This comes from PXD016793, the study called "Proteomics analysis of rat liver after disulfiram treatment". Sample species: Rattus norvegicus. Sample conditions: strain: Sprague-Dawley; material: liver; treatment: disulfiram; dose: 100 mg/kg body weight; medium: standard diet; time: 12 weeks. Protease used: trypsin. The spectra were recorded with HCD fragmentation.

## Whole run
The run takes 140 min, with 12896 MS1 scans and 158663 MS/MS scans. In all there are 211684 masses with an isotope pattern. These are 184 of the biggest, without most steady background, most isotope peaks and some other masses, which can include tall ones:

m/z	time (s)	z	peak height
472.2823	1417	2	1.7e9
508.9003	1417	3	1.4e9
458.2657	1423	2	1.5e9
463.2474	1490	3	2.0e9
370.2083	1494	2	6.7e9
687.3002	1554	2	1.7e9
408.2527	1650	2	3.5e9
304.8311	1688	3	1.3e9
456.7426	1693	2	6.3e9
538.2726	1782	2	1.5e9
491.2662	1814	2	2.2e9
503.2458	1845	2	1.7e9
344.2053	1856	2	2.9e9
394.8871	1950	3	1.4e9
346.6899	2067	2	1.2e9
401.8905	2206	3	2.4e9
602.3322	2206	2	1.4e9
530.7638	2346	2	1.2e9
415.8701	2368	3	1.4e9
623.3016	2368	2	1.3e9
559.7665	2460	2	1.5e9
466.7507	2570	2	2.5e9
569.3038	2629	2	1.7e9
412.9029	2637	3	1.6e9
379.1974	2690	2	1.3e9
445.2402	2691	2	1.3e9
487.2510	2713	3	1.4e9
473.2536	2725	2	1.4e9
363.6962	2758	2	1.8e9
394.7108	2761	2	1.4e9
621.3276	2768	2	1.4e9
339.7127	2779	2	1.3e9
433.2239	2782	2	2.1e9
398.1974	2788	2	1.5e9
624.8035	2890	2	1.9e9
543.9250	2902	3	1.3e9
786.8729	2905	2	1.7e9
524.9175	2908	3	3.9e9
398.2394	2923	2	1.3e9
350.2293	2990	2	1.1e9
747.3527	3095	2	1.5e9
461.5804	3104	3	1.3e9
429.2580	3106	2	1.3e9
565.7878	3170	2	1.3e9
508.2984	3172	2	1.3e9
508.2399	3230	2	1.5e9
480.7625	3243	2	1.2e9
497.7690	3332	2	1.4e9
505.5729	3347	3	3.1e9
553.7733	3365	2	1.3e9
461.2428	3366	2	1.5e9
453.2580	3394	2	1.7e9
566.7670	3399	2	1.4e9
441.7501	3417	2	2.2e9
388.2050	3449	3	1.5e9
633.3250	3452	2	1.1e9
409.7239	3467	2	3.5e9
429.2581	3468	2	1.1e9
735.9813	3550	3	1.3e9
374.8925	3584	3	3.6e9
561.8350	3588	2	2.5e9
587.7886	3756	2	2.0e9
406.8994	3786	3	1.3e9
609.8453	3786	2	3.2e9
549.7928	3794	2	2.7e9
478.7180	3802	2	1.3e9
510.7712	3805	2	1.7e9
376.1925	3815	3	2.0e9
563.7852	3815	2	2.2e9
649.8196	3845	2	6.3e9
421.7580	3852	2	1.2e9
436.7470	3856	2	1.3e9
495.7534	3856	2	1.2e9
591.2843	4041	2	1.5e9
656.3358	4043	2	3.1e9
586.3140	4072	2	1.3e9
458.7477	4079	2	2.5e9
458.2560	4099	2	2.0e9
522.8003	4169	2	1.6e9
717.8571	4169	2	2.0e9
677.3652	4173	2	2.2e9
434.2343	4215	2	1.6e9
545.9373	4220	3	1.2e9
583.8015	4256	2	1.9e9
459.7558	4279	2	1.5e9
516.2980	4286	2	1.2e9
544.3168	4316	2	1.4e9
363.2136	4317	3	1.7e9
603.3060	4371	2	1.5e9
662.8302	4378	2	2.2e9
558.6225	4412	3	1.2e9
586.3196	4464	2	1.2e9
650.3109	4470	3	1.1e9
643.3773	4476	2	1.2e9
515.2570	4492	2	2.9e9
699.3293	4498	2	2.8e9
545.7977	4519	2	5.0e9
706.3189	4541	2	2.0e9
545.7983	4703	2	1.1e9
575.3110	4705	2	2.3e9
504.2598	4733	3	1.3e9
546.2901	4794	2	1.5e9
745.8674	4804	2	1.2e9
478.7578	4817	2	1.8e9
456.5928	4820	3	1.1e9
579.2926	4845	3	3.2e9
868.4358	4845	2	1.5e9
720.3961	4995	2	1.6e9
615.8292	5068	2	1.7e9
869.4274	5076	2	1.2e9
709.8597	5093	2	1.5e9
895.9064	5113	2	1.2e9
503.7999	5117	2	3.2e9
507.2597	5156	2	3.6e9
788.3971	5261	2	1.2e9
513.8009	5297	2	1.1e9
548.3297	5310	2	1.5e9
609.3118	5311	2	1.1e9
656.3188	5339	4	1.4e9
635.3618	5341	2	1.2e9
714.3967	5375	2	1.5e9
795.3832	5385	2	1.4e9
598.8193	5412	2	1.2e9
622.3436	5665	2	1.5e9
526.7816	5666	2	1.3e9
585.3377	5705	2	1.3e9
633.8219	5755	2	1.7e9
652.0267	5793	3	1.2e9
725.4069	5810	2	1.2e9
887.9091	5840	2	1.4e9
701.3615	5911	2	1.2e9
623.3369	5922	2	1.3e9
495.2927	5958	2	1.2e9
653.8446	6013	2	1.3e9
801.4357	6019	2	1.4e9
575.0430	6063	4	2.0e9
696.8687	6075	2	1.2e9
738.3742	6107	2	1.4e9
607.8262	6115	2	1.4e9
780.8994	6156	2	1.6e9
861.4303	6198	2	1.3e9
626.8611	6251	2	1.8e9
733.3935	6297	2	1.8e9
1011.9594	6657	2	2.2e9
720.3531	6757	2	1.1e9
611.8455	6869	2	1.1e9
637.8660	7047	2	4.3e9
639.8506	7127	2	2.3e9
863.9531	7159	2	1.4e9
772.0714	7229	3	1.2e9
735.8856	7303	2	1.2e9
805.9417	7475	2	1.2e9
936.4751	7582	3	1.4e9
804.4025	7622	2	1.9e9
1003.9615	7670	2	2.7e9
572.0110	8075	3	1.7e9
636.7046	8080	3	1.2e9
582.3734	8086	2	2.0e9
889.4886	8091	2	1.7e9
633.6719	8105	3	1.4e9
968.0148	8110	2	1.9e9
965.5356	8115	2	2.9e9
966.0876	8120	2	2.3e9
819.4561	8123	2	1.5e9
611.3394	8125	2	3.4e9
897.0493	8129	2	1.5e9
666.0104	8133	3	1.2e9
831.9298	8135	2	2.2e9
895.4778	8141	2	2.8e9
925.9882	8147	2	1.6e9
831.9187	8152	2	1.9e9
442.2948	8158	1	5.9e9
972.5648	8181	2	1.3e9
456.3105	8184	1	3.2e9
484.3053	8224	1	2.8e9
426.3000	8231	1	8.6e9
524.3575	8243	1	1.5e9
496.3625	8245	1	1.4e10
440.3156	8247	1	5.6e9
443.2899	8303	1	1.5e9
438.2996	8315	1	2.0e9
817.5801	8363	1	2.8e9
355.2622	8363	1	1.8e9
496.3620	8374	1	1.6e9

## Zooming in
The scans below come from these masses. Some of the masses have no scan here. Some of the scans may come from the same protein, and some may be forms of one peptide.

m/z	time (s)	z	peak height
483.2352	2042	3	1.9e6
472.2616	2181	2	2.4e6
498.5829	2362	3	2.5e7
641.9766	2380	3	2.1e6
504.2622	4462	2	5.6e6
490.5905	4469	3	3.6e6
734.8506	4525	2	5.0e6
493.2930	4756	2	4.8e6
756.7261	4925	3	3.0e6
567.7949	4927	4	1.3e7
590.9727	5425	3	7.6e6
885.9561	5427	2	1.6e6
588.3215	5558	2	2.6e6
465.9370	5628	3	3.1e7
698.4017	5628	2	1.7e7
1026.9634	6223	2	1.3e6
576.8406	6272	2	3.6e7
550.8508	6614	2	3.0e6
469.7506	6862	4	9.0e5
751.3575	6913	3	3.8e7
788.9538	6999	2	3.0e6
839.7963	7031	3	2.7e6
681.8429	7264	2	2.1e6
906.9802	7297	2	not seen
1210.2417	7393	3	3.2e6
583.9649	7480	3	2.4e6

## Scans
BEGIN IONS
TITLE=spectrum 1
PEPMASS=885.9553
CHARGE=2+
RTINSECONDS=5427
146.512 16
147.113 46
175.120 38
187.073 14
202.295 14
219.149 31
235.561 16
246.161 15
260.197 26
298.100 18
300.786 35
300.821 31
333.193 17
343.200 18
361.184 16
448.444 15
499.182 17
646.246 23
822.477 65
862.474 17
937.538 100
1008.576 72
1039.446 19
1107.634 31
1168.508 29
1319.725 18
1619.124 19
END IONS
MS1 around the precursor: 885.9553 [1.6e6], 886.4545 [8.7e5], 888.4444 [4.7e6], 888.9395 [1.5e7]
Interpretation: EGESNFVAPHGVSSIIK (90%)
Protein: Renalase (Rnls, Q5U2W9)
Identified fragments:
m/z 147.113: y1
m/z 187.073: b2
m/z 260.197: y2
m/z 298.100: b3-18
m/z 361.184: internal NFV
m/z 499.182: b5-18
m/z 646.246: b6-18
m/z 822.477: y8-18
m/z 937.538: y9
m/z 1008.576: y10
m/z 1107.634: y11

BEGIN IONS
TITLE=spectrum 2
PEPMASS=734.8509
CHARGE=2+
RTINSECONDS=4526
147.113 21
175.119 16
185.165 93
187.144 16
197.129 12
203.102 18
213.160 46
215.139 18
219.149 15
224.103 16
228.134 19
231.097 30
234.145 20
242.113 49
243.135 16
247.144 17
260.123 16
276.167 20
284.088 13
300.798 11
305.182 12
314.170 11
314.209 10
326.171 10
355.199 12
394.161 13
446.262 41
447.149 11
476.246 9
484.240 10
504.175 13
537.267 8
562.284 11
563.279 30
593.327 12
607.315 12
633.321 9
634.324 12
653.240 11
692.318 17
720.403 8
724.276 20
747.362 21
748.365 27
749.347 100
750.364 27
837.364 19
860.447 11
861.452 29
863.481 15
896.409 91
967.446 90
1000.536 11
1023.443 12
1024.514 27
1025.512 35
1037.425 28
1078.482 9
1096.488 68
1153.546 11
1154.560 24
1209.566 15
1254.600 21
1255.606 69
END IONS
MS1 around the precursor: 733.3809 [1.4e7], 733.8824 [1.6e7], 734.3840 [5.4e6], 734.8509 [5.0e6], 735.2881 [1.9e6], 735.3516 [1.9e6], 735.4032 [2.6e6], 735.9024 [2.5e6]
Interpretation: ASTLEAFGESAETR (99%)
Protein: Tubulin-specific chaperone D (Tbcd, A0A8I5ZJB6)
Identified fragments:
m/z 175.119: y1
m/z 242.113: b3-18
m/z 260.123: b3
m/z 276.167: y2
m/z 314.170: internal LEA
m/z 355.199: b4-18
m/z 476.246: y4
m/z 484.240: b5-18
m/z 563.279: y5
m/z 692.318: y6
m/z 749.347: y7
m/z 896.409: y8
m/z 967.446: y9
m/z 1078.482: y10-18
m/z 1096.488: y10
m/z 1209.566: y11
Probable co-eluting peptide: LNLEHIATSSAVSK (2+), giving y1 147.113, b2 228.134, y2 234.145, b5 607.315, b6 720.403, y9 863.481, y10 1000.536

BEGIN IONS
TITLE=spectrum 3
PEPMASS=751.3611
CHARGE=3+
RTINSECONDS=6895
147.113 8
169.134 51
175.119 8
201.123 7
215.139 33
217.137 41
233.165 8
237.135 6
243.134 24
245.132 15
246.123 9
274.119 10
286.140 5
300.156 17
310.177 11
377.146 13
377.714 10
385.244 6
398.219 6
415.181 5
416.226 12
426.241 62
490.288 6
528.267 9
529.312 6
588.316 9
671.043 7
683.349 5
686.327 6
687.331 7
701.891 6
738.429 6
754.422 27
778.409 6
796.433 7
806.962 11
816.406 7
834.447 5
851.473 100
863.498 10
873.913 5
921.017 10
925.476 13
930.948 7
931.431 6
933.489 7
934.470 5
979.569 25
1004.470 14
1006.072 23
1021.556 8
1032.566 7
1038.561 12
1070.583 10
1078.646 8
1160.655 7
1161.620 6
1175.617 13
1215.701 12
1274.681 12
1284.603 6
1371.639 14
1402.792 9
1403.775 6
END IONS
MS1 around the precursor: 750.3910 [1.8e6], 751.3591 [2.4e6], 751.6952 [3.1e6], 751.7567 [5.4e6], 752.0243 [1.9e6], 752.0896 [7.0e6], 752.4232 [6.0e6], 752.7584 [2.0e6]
Interpretation: not identified
Several fragments fit a peptide of similar m/z: IEGLDIHFIHVKPPQLPSGR (3+), giving y1 175.119, b2 243.134, b3 300.156, y4 416.226, b5 528.267, y5 529.312, y7 754.422, b7 778.409, y8 851.473, b8 925.476, y9 979.569, b9 1038.561, b10 1175.617, y11 1215.701, b11 1274.681, b12 1402.792

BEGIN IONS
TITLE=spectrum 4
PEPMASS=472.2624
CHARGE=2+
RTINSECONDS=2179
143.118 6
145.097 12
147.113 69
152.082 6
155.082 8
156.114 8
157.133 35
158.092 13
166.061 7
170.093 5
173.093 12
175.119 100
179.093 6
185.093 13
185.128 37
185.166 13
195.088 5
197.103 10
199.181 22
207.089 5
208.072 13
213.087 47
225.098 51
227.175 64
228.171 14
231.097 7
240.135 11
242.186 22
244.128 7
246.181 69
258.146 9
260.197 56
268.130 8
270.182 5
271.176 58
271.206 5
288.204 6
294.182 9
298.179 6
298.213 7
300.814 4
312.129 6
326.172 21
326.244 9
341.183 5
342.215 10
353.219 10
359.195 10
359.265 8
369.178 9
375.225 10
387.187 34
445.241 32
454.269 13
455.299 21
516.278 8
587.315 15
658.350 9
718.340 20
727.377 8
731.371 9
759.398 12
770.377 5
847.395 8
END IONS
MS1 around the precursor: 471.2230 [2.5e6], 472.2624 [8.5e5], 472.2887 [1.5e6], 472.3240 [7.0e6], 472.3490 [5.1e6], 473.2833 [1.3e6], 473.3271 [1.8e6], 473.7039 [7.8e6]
Interpretation: ALTAAAPGSGK (99%)
Protein: Tricarboxylate transport protein, mitochondrial (Slc25a1, P32089)
Identified fragments:
m/z 147.113: y1
m/z 157.133: a2
m/z 185.128: b2
m/z 445.241: y5
m/z 516.278: y6
m/z 587.315: y7
m/z 658.350: y8
m/z 759.398: y9

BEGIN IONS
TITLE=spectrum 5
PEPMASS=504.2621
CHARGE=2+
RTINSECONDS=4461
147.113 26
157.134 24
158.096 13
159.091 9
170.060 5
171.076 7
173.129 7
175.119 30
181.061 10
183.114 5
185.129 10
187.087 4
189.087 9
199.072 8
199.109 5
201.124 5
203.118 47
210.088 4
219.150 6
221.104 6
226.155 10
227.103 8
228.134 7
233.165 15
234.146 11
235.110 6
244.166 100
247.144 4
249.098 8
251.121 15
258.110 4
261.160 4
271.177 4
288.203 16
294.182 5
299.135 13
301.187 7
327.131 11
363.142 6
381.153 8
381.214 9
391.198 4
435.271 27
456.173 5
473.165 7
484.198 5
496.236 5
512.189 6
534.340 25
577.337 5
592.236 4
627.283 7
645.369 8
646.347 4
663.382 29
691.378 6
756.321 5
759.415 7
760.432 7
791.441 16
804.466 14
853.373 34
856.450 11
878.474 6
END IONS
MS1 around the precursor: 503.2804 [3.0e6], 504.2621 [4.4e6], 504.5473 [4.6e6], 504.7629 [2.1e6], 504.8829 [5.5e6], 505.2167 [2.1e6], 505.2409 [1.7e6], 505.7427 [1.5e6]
Interpretation: ESGAEVFLR (99%)
Protein: Renalase (Rnls, Q5U2W9)
Identified fragments:
m/z 175.119: y1
m/z 189.087: a2
m/z 199.072: b2-18
m/z 258.110: internal GAE
m/z 271.177: y2-17
m/z 288.203: y2
m/z 327.131: b4-18
m/z 435.271: y3
m/z 456.173: b5-18
m/z 534.340: y4
m/z 645.369: y5-18
m/z 663.382: y5
m/z 791.441: y7
m/z 878.474: y8
Probable co-eluting peptide: FMDQHPEMDFSK (3+), giving y1 147.113, y2 234.146, y3 381.214, y5 627.283, y6 756.321, y7 853.373

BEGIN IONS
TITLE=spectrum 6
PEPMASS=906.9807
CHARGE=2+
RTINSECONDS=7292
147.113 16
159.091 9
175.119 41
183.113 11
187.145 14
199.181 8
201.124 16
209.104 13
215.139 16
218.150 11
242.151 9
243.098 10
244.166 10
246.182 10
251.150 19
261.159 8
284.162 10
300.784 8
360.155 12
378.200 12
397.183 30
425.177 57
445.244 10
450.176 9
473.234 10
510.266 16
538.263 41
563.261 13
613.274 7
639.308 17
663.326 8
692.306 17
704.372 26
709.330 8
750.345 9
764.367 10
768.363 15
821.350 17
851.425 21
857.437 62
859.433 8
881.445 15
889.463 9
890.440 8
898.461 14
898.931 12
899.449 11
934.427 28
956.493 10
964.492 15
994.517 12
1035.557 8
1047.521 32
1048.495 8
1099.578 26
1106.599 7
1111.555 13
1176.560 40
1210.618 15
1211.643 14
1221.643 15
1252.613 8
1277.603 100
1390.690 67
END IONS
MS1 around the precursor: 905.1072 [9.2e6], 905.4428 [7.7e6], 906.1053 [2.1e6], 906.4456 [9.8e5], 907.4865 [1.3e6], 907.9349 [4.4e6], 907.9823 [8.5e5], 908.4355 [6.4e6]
Interpretation: LPDFIQPVHYDLEVK (90%)
Protein: Glutamyl aminopeptidase (Enpep, P50123)
Identified fragments:
m/z 147.113: y1
m/z 246.182: y2
m/z 445.244: a4
m/z 473.234: b4
m/z 663.326: b11^2+
m/z 898.461: precursor-17^2+
m/z 1099.578: y9
m/z 1210.618: b10

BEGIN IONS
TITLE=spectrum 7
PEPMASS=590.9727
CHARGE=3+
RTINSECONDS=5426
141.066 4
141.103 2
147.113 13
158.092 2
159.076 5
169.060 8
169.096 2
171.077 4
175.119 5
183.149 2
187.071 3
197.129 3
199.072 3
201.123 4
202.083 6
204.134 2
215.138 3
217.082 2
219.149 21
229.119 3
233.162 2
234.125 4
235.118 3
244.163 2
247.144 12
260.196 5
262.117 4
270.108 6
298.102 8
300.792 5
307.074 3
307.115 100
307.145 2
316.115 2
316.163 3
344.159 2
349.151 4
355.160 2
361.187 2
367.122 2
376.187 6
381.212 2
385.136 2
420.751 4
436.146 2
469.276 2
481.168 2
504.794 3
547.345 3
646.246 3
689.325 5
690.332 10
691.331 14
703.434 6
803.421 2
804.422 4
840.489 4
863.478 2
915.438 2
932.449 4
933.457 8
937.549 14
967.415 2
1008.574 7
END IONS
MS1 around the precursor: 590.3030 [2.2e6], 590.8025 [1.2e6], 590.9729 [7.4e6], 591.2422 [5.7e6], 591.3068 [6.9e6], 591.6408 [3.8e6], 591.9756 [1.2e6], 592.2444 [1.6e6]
Same neutral mass as scan 1, in a different charge state and at about the same time. Recurring here: that scan's b2, y1, y2, y9 and y10.
Interpretation: EGESNFVAPHGVSSIIK (99%)
Protein: Renalase (Rnls, Q5U2W9)
Identified fragments:
m/z 147.113: y1
m/z 159.076: a2
m/z 169.060: b2-18
m/z 187.071: b2
m/z 260.196: y2
m/z 298.102: b3-18
m/z 316.115: b3
m/z 349.151: internal SNF
m/z 361.187: internal NFV
m/z 385.136: b4-18
m/z 420.751: y8^2+
m/z 469.276: y9^2+
m/z 504.794: y10^2+
m/z 547.345: y5
m/z 646.246: b6-18
m/z 703.434: y7
m/z 840.489: y8
m/z 937.549: y9
m/z 1008.574: y10

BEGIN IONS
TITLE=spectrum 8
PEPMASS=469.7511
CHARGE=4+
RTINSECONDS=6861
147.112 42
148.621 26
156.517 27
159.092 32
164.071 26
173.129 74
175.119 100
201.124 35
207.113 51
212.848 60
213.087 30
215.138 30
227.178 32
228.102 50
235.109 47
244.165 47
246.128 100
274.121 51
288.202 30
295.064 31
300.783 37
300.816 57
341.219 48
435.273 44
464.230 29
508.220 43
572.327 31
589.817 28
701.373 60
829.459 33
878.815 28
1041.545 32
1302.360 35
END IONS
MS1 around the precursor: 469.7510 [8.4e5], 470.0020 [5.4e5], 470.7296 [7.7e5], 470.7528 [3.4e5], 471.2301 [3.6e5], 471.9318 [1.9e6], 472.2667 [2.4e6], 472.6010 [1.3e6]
Interpretation: FSLC[+57.0215]ILTPDKEHFIR (99%)
Protein: Myosin phosphatase Rho-interacting protein (Mprip, Q9ERE6)
Identified fragments:
m/z 175.119: y1
m/z 207.113: a2
m/z 235.109: b2
m/z 288.202: y2
m/z 435.273: y3
m/z 464.230: y7-17^2+
m/z 508.220: b4
m/z 572.327: y4
m/z 701.373: y5
m/z 829.459: y6
m/z 1041.545: y8

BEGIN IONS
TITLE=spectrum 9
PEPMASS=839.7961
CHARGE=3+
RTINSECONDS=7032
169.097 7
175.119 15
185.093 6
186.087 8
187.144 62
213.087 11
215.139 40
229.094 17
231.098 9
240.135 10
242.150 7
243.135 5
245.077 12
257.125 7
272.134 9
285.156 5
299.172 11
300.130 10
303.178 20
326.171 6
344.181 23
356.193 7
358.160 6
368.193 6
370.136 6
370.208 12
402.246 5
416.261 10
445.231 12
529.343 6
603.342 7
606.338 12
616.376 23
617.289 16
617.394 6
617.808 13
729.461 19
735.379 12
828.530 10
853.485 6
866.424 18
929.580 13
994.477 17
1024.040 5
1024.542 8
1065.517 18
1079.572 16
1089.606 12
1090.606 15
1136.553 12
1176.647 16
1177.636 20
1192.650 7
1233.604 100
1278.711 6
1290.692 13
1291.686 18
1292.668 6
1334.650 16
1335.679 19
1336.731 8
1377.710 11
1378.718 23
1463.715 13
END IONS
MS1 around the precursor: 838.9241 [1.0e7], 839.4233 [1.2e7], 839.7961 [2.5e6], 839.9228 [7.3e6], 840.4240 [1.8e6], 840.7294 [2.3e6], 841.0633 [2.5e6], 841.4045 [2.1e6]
Interpretation: IANAVVQNLEQGPVQTHISEVIR picked at isotope +2 (85%)
Protein: Protein phosphatase 6, regulatory subunit 2 (Ppp6r2, A0A0G2JV49)
Identified fragments:
m/z 175.119: y1
m/z 299.172: b3
m/z 370.208: b4
m/z 603.342: y5
m/z 853.485: y7
m/z 1024.040: y18^2+
m/z 1024.542: y18^2+ 13C
m/z 1192.650: y22-18^2+
m/z 1278.711: y11

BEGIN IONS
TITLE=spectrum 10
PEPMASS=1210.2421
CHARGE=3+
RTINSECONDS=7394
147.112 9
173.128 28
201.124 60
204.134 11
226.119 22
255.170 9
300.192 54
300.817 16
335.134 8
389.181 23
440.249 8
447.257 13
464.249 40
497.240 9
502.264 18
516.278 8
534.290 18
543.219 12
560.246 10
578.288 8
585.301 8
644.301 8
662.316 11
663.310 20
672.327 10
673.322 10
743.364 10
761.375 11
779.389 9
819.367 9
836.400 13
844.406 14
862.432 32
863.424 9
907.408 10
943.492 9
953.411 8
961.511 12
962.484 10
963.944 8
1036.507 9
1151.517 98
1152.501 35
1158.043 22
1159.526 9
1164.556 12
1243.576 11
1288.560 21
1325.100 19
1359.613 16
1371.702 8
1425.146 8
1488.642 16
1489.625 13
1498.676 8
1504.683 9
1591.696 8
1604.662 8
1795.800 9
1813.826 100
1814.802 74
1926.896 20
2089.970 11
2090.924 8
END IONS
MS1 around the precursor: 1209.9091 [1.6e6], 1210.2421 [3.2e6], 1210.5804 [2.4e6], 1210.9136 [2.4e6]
Interpretation: SLVFSSSATVYGNPQYLPLDEAHPTGGC[+57.0215]TNPYGK picked at isotope +1 (99%)
Protein: UDP-glucose 4-epimerase (Gale, A0ABK0L7I7)
Identified fragments:
m/z 147.112: y1
m/z 173.128: a2
m/z 201.124: b2
m/z 204.134: y2
m/z 226.119: internal PQ
m/z 300.192: b3
m/z 335.134: internal YGN
m/z 389.181: internal PQY
m/z 447.257: b4
m/z 464.249: y4
m/z 502.264: internal PQYL
m/z 516.278: b5-18
m/z 534.290: b5
m/z 578.288: y5
m/z 662.316: y6-17
m/z 663.310: internal PLDEAH
m/z 761.375: b8-18
m/z 779.389: b8
m/z 862.432: b9-18
m/z 907.408: y17^2+
m/z 953.411: y9
m/z 961.511: b10-18
m/z 963.944: y18^2+
m/z 1151.517: y11
m/z 1158.043: y21^2+
m/z 1243.576: y23^2+
m/z 1288.560: y12
m/z 1325.100: y24^2+
m/z 1359.613: y13
m/z 1425.146: y26^2+
m/z 1488.642: y14
m/z 1795.800: y17-18
m/z 1813.826: y17
m/z 1926.896: y18
m/z 2089.970: y19

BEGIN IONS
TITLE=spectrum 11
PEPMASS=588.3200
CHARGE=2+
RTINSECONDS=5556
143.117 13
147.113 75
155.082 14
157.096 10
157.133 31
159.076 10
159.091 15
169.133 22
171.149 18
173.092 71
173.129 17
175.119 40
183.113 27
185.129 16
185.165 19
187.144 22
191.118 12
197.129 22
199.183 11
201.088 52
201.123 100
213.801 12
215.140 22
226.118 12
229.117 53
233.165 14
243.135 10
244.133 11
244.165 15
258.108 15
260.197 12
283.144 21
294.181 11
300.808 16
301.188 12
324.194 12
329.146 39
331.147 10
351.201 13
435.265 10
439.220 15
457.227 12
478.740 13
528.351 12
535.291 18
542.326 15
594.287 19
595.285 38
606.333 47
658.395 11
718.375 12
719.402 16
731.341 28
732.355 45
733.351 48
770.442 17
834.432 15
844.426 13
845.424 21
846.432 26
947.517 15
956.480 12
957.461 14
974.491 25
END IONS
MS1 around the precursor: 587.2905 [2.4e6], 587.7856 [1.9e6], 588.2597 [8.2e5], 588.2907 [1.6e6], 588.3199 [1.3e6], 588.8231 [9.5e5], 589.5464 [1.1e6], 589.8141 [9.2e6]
Interpretation: EVLDIAAGM[+15.9949]IK (99%)
Protein: Methionine aminopeptidase (Metap1, D3ZE72)
Identified fragments:
m/z 147.113: y1
m/z 201.123: a2
m/z 229.117: b2
m/z 260.197: y2
m/z 324.194: b3-18
m/z 439.220: b4-18
m/z 457.227: b4
m/z 535.291: y5
m/z 542.326: y6-64
m/z 606.333: y6
m/z 719.402: y7
m/z 770.442: y8-64
m/z 834.432: y8
m/z 947.517: y9

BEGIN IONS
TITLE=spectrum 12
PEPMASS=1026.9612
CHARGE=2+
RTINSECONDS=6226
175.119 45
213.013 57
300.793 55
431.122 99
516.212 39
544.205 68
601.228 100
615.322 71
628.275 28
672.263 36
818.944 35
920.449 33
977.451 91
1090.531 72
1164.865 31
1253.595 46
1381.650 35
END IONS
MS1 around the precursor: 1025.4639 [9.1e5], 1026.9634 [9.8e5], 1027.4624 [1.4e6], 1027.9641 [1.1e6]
Interpretation: C[+39.9949]TADLGAQYITC[+57.0215]TPHYAK (35%)
Protein: Renalase (Rnls, Q5U2W9), if the peptide is right
Identified fragments:
m/z 431.122: b4
m/z 516.212: a5
m/z 544.205: b5
m/z 601.228: b6
m/z 615.322: y5
m/z 672.263: b7
m/z 977.451: y8
m/z 1090.531: y9
m/z 1253.595: y10
m/z 1381.650: y11

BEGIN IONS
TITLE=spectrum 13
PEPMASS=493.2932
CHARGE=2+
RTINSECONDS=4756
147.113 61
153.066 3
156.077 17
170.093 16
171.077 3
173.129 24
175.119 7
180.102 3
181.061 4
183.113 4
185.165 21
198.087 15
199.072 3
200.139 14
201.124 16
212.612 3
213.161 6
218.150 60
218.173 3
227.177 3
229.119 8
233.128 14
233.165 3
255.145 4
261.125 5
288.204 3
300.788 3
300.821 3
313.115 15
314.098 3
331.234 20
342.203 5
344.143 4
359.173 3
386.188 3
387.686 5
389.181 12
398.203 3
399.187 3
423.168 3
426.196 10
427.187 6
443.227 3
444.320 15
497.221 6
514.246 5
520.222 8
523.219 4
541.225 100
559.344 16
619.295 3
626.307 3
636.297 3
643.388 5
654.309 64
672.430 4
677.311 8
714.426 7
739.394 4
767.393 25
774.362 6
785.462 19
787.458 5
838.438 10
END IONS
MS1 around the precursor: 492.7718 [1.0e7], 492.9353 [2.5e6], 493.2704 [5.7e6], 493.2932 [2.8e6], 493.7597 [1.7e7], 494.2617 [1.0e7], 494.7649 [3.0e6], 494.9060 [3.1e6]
Interpretation: SLAANLQLR (90%)
Protein: Tubulin-specific chaperone D (Tbcd, A0A8I5ZJB6)
Identified fragments:
m/z 173.129: a2
m/z 175.119: y1
m/z 183.113: b2-18
m/z 201.124: b2
m/z 288.204: y2
m/z 643.388: y5
m/z 714.426: y6
m/z 785.462: y7
Probable co-eluting peptide: LVPYQMVH (2+), giving y1 156.077, b2 213.161, y2 255.145, y3 386.188, y4 514.246, y5 677.311, y6 774.362

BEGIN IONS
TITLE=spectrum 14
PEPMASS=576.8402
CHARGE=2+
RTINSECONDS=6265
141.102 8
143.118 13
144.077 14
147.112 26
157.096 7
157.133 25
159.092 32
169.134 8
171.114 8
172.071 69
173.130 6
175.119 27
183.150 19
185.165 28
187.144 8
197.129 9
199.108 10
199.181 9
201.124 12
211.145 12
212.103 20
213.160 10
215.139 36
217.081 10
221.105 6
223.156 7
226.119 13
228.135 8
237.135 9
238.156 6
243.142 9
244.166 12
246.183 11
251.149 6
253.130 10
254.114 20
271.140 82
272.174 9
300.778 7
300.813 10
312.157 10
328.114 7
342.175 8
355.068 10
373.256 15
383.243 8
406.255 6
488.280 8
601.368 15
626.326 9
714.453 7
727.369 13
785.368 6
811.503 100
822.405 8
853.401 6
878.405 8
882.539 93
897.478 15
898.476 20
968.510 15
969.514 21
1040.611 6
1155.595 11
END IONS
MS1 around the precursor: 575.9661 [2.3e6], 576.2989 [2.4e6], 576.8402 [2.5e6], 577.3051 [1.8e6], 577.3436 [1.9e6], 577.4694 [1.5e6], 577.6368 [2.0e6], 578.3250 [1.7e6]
Interpretation: NGVAPIIDVVR (99%)
Protein: Large ribosomal subunit protein uL15 (Rpl27a, P18445)
Identified fragments:
m/z 143.118: internal VA-28
m/z 144.077: a2
m/z 157.096: internal GV
m/z 171.114: internal VA
m/z 172.071: b2
m/z 175.119: y1
m/z 183.150: internal PI-28
m/z 211.145: internal PI
m/z 228.135: internal GVA
m/z 243.142: a3
m/z 253.130: b3-18
m/z 254.114: b3-17
m/z 271.140: b3
m/z 342.175: b4
m/z 373.256: y3
m/z 406.255: y7^2+
m/z 488.280: y4
m/z 601.368: y5
m/z 714.453: y6
m/z 811.503: y7
m/z 882.539: y8
Probable co-eluting peptide: LEDTLWAGLTDQHVK (3+), giving y1 147.112, y2 246.183, y5 626.326, y6 727.369, y8 897.478, y9 968.510

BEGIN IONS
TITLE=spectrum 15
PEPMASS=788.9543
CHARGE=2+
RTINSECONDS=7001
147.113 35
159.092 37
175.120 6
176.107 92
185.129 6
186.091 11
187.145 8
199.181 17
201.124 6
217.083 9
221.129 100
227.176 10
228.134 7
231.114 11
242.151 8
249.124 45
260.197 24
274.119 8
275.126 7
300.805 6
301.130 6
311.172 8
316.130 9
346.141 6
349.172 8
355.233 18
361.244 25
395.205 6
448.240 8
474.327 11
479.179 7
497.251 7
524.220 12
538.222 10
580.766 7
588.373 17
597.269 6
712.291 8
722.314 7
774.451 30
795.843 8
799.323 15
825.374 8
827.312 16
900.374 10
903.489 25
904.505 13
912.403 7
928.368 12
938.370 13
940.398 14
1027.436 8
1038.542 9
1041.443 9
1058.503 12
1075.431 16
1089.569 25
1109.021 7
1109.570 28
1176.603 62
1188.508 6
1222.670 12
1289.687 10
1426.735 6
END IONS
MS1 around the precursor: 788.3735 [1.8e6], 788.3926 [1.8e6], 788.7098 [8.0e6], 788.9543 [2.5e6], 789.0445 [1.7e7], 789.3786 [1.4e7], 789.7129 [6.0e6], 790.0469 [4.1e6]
Interpretation: ILQIAQSYLVVSDK (90%)
Protein: Tubulin-specific chaperone D (Tbcd, A0A8I5ZJB6)
Identified fragments:
m/z 147.113: y1
m/z 199.181: a2
m/z 227.176: b2
m/z 349.172: y3
m/z 355.233: b3
m/z 448.240: y4
m/z 1038.542: y9
m/z 1222.670: y11
Probable co-eluting peptide: FTDDDKTDHLSWEWNLTIK (3+), giving b2 249.124, y2 260.197, y3 361.244, y4 474.327, b4 479.179, y5 588.373, y6 774.451, y7 903.489, b8 938.370, b9 1075.431, y8 1089.569, y9 1176.603, b10 1188.508, y10 1289.687

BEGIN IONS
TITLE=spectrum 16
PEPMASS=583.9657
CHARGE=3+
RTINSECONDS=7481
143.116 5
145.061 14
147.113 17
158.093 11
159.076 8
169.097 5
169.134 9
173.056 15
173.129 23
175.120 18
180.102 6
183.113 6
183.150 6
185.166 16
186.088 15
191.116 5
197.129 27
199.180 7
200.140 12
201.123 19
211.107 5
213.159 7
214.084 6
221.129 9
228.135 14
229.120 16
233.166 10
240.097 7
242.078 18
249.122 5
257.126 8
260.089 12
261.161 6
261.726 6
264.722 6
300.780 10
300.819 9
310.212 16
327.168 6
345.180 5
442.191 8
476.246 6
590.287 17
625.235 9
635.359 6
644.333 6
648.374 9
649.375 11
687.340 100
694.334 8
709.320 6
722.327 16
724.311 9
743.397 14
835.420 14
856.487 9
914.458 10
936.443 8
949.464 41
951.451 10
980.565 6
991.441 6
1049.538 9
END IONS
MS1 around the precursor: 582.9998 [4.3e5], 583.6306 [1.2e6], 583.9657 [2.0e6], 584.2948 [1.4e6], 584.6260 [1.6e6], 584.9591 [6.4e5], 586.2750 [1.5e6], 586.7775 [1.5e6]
Interpretation: unassigned

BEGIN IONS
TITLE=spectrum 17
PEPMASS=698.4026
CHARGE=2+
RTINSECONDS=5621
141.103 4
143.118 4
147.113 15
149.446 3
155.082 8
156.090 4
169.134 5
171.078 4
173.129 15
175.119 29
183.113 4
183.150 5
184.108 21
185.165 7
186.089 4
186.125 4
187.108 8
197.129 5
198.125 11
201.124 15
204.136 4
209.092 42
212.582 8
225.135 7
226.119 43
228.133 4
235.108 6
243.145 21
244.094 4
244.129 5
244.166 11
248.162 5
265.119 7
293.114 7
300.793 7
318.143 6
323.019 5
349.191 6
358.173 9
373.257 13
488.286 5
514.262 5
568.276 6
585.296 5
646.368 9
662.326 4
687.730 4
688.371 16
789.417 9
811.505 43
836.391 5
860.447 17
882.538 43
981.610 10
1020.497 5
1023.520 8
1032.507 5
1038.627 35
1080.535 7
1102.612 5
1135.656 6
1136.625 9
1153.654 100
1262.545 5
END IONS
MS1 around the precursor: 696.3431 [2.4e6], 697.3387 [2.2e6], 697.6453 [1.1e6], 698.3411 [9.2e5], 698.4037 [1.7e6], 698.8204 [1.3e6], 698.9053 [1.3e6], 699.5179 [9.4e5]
Against scan 14, the neutral mass is about 243.12 Da heavier. Recurring here: that scan's y1, y3, y4, y7 and y8. Shifted by that mass: scan 14's b3 to 514.262 (b5 here), b4 to 585.296 (b6 here).
Interpretation: NKN[+0.9840]GVAPIIDVVR (99%)
Protein: Large ribosomal subunit protein uL15 (Rpl27a, P18445)
Identified fragments:
m/z 175.119: y1
m/z 225.135: b2-18
m/z 226.119: b2-17
m/z 228.133: internal GVA
m/z 243.145: b2
m/z 244.129: internal KN[+0.9840]
m/z 358.173: b3
m/z 373.257: y3
m/z 488.286: y4
m/z 514.262: b5
m/z 568.276: b6-17
m/z 585.296: b6
m/z 811.505: y7
m/z 882.538: y8
m/z 981.610: y9
m/z 1038.627: y10
m/z 1135.656: y11-18
m/z 1136.625: y11-17
m/z 1153.654: y11

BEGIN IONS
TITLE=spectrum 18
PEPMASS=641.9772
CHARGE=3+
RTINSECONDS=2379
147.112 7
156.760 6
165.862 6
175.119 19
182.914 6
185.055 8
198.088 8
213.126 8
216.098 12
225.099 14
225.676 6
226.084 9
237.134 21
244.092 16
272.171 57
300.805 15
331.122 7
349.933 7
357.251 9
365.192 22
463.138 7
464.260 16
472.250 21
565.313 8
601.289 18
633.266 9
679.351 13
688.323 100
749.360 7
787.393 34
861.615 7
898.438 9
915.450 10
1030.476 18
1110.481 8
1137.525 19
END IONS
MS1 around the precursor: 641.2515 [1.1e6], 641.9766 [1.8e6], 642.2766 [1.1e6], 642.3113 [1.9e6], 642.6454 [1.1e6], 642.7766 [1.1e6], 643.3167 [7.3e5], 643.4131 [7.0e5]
Interpretation: VHQVTNSQDQVSEAEPR (99%)
Protein: eEF1A lysine and N-terminal methyltransferase (Mettl13, A0A8I5ZV13)
Identified fragments:
m/z 175.119: y1
m/z 198.088: internal TN-18
m/z 216.098: internal TN
m/z 237.134: b2
m/z 244.092: internal QD
m/z 272.171: y2
m/z 331.122: internal SQD
m/z 365.192: b3
m/z 464.260: b4
m/z 472.250: y4
m/z 565.313: b5
m/z 601.289: y5
m/z 679.351: b6
m/z 688.323: y6
m/z 749.360: b7-17
m/z 787.393: y7
m/z 915.450: y8
m/z 1030.476: y9
m/z 1137.525: b10

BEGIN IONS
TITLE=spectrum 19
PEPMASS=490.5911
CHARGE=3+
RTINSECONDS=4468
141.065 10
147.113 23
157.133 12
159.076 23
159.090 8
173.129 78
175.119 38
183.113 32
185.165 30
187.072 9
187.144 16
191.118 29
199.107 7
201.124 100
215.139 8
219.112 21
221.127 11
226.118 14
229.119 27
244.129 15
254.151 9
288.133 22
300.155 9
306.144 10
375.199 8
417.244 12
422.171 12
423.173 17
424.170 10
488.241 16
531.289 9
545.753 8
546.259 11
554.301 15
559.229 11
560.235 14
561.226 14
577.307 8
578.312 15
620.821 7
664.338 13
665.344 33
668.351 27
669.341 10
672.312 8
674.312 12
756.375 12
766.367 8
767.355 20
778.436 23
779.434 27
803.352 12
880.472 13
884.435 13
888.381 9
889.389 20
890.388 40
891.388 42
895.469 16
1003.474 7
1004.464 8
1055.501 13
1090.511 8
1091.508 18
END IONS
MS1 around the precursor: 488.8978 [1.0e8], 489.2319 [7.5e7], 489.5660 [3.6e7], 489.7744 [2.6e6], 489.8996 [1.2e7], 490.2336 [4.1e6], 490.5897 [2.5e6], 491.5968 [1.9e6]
Interpretation: DLDKLQAMHLER picked at isotope +1 (99%)
Protein: tRNA (cytosine(34)-C(5))-methyltransferase (Nsun2, D4A3S8)
Identified fragments:
m/z 175.119: y1
m/z 201.124: a2
m/z 229.119: b2
m/z 417.244: y3
m/z 554.301: y4
m/z 620.821: y10^2+
m/z 668.351: y11-18^2+
m/z 756.375: y6
m/z 884.435: y7

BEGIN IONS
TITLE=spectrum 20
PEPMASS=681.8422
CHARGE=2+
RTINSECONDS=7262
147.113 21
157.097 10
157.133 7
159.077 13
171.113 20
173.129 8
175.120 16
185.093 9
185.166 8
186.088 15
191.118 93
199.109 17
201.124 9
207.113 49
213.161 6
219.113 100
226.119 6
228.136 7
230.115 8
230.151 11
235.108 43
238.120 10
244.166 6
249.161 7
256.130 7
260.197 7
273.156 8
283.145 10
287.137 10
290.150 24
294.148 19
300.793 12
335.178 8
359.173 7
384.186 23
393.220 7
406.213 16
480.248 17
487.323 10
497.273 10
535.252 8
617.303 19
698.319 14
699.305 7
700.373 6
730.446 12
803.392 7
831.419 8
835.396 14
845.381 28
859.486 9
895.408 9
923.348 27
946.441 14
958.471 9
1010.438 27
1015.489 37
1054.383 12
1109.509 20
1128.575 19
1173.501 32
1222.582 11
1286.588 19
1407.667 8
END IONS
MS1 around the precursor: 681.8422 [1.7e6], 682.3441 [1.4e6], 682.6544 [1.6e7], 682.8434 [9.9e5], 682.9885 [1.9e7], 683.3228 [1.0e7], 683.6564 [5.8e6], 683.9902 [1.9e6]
Interpretation: YALGLFYEAGMK (99%)
Protein: Renalase (Rnls, Q5U2W9)
Identified fragments:
m/z 147.113: y1
m/z 207.113: a2
m/z 235.108: b2
m/z 335.178: y3
m/z 406.213: y4
m/z 535.252: y5
m/z 698.319: y6
m/z 845.381: y7
m/z 958.471: y8
m/z 1015.489: y9
m/z 1128.575: y10
Probable co-eluting peptide: FAASPTGQLYDMFHSVM[+15.9949]K (3+), giving b2 219.113, b3 290.150, y2 294.148, y3 393.220, y4 480.248, y5 617.303, y8 1010.438, y9 1173.501, y10 1286.588

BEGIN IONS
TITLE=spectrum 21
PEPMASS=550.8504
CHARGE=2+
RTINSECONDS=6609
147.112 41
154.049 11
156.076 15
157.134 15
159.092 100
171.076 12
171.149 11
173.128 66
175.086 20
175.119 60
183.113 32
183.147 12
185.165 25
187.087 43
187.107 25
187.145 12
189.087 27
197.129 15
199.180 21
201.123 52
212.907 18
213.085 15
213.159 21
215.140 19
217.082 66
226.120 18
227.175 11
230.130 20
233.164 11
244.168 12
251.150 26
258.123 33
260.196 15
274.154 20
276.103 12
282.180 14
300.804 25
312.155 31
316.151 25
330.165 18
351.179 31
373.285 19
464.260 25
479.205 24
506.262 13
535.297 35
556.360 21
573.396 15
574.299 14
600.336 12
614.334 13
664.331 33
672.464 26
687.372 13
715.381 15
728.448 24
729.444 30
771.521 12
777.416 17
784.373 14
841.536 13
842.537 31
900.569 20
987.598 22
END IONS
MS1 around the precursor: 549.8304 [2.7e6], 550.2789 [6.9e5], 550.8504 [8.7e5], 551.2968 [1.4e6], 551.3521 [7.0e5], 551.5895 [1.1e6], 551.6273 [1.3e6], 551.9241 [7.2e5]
Interpretation: LSEVVTVILK (99%)
Protein: Tubulin-specific chaperone D (Tbcd, A0A8I5ZJB6)
Identified fragments:
m/z 147.112: y1
m/z 173.128: a2
m/z 183.113: b2-18
m/z 201.123: b2
m/z 260.196: y2
m/z 312.155: b3-18
m/z 316.151: internal SEV
m/z 330.165: b3
m/z 373.285: y3
m/z 573.396: y5
m/z 672.464: y6
m/z 900.569: y8
m/z 987.598: y9

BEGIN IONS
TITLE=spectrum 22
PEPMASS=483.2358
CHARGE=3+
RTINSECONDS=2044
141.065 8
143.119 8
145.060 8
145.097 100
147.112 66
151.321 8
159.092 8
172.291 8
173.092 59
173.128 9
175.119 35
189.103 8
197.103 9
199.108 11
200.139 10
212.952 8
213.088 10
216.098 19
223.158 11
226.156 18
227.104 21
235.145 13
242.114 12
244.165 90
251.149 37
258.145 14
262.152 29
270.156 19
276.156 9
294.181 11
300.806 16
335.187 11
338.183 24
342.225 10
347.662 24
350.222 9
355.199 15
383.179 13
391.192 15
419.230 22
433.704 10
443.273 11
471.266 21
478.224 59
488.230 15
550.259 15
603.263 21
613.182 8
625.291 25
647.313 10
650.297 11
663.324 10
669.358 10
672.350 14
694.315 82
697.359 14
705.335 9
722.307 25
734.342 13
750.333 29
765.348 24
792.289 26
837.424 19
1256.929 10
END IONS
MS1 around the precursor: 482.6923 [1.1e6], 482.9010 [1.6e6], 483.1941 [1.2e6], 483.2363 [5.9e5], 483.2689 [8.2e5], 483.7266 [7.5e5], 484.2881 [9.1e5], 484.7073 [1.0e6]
Interpretation: not identified

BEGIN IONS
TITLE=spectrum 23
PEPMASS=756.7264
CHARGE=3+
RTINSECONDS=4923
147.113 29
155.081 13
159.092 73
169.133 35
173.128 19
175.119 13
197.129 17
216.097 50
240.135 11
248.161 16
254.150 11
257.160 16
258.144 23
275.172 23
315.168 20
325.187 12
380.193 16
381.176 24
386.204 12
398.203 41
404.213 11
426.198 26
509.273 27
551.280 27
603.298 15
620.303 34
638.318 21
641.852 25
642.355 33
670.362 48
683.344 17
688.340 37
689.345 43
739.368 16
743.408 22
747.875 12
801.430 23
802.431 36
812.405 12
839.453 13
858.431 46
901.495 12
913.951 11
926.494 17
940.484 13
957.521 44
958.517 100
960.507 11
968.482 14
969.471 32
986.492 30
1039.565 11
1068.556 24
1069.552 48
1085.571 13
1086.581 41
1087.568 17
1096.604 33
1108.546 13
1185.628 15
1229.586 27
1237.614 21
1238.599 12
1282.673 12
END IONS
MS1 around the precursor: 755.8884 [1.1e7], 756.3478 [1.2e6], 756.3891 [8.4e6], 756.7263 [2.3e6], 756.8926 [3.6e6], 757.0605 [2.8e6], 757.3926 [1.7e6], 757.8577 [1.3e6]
Interpretation: SQVKPIADSLGWQDTGSHITK (99%)
Protein: Glutamyl aminopeptidase (Enpep, P50123)
Identified fragments:
m/z 147.113: y1
m/z 159.092: Imm-W
m/z 216.097: b2
m/z 240.135: internal SLG-18
m/z 248.161: y2
m/z 258.144: internal SLG
m/z 315.168: b3
m/z 641.852: b12^2+
m/z 642.355: y6
m/z 743.408: y7
m/z 839.453: b8
m/z 858.431: y8
m/z 926.494: b9
m/z 968.482: y9-18
m/z 969.471: y9-17
m/z 986.492: y9
m/z 1039.565: b10
m/z 1096.604: b11
m/z 1229.586: y11
m/z 1282.673: b12
Probable co-eluting peptide: GDGPVQGVIHFEQK (2+), giving y2 275.172, y3 404.213, b5 426.198, y4 551.280, y5 688.340, y6 801.430, y8 957.521, y9 1085.571

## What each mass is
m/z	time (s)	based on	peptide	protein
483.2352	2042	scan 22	not assigned	-
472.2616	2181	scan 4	ALTAAAPGSGK	Slc25a1
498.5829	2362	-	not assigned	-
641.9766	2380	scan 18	VHQVTNSQDQVSEAEPR	Mettl13
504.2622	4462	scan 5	ESGAEVFLR	Rnls
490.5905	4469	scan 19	DLDKLQAMHLER picked at isotope +1	Nsun2
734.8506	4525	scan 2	ASTLEAFGESAETR	Tbcd
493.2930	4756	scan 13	SLAANLQLR	Tbcd
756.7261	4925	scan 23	SQVKPIADSLGWQDTGSHITK	Enpep
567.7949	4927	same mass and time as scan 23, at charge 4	SQVKPIADSLGWQDTGSHITK	Enpep
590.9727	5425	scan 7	EGESNFVAPHGVSSIIK	Rnls
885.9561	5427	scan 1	EGESNFVAPHGVSSIIK	Rnls
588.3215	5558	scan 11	EVLDIAAGM[+15.9949]IK	Metap1
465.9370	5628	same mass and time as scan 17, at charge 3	NKN[+0.9840]GVAPIIDVVR	Rpl27a
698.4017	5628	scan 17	NKN[+0.9840]GVAPIIDVVR	Rpl27a
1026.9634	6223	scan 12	C[+39.9949]TADLGAQYITC[+57.0215]TPHYAK (only a guess)	Rnls, if the peptide is right
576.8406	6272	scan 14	NGVAPIIDVVR	Rpl27a
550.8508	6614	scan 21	LSEVVTVILK	Tbcd
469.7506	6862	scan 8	FSLC[+57.0215]ILTPDKEHFIR	Mprip
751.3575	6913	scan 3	not assigned	-
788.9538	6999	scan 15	ILQIAQSYLVVSDK	Tbcd
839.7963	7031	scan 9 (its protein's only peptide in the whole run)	IANAVVQNLEQGPVQTHISEVIR picked at isotope +2	Ppp6r2 (rests on one peptide)
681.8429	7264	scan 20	YALGLFYEAGMK	Rnls
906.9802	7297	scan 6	LPDFIQPVHYDLEVK	Enpep
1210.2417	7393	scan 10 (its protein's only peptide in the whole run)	SLVFSSSATVYGNPQYLPLDEAHPTGGC[+57.0215]TNPYGK picked at isotope +1	Gale (rests on one peptide)
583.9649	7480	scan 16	not assigned	-

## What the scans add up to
- Scans 1, 5, 7 and 20: 3 peptides of Renalase (Rnls, Q5U2W9). These scans cover residues 100-116, 121-129 and 194-205 of its 315 residues. Scan 12 may belong here too.
- Scans 2, 13, 15 and 21: 4 peptides of Tubulin-specific chaperone D (Tbcd, A0A8I5ZJB6). These scans cover residues 24-37, 189-202, 324-332 and 439-448 of its 1208 residues.
- Scans 6 and 23: 2 peptides of Glutamyl aminopeptidase (Enpep, P50123). These scans cover residues 85-99 and 713-733 of its 945 residues.
- Scans 14 and 17: 2 peptides of Large ribosomal subunit protein uL15 (Rpl27a, P18445). These scans cover residues 93-105 of its 148 residues.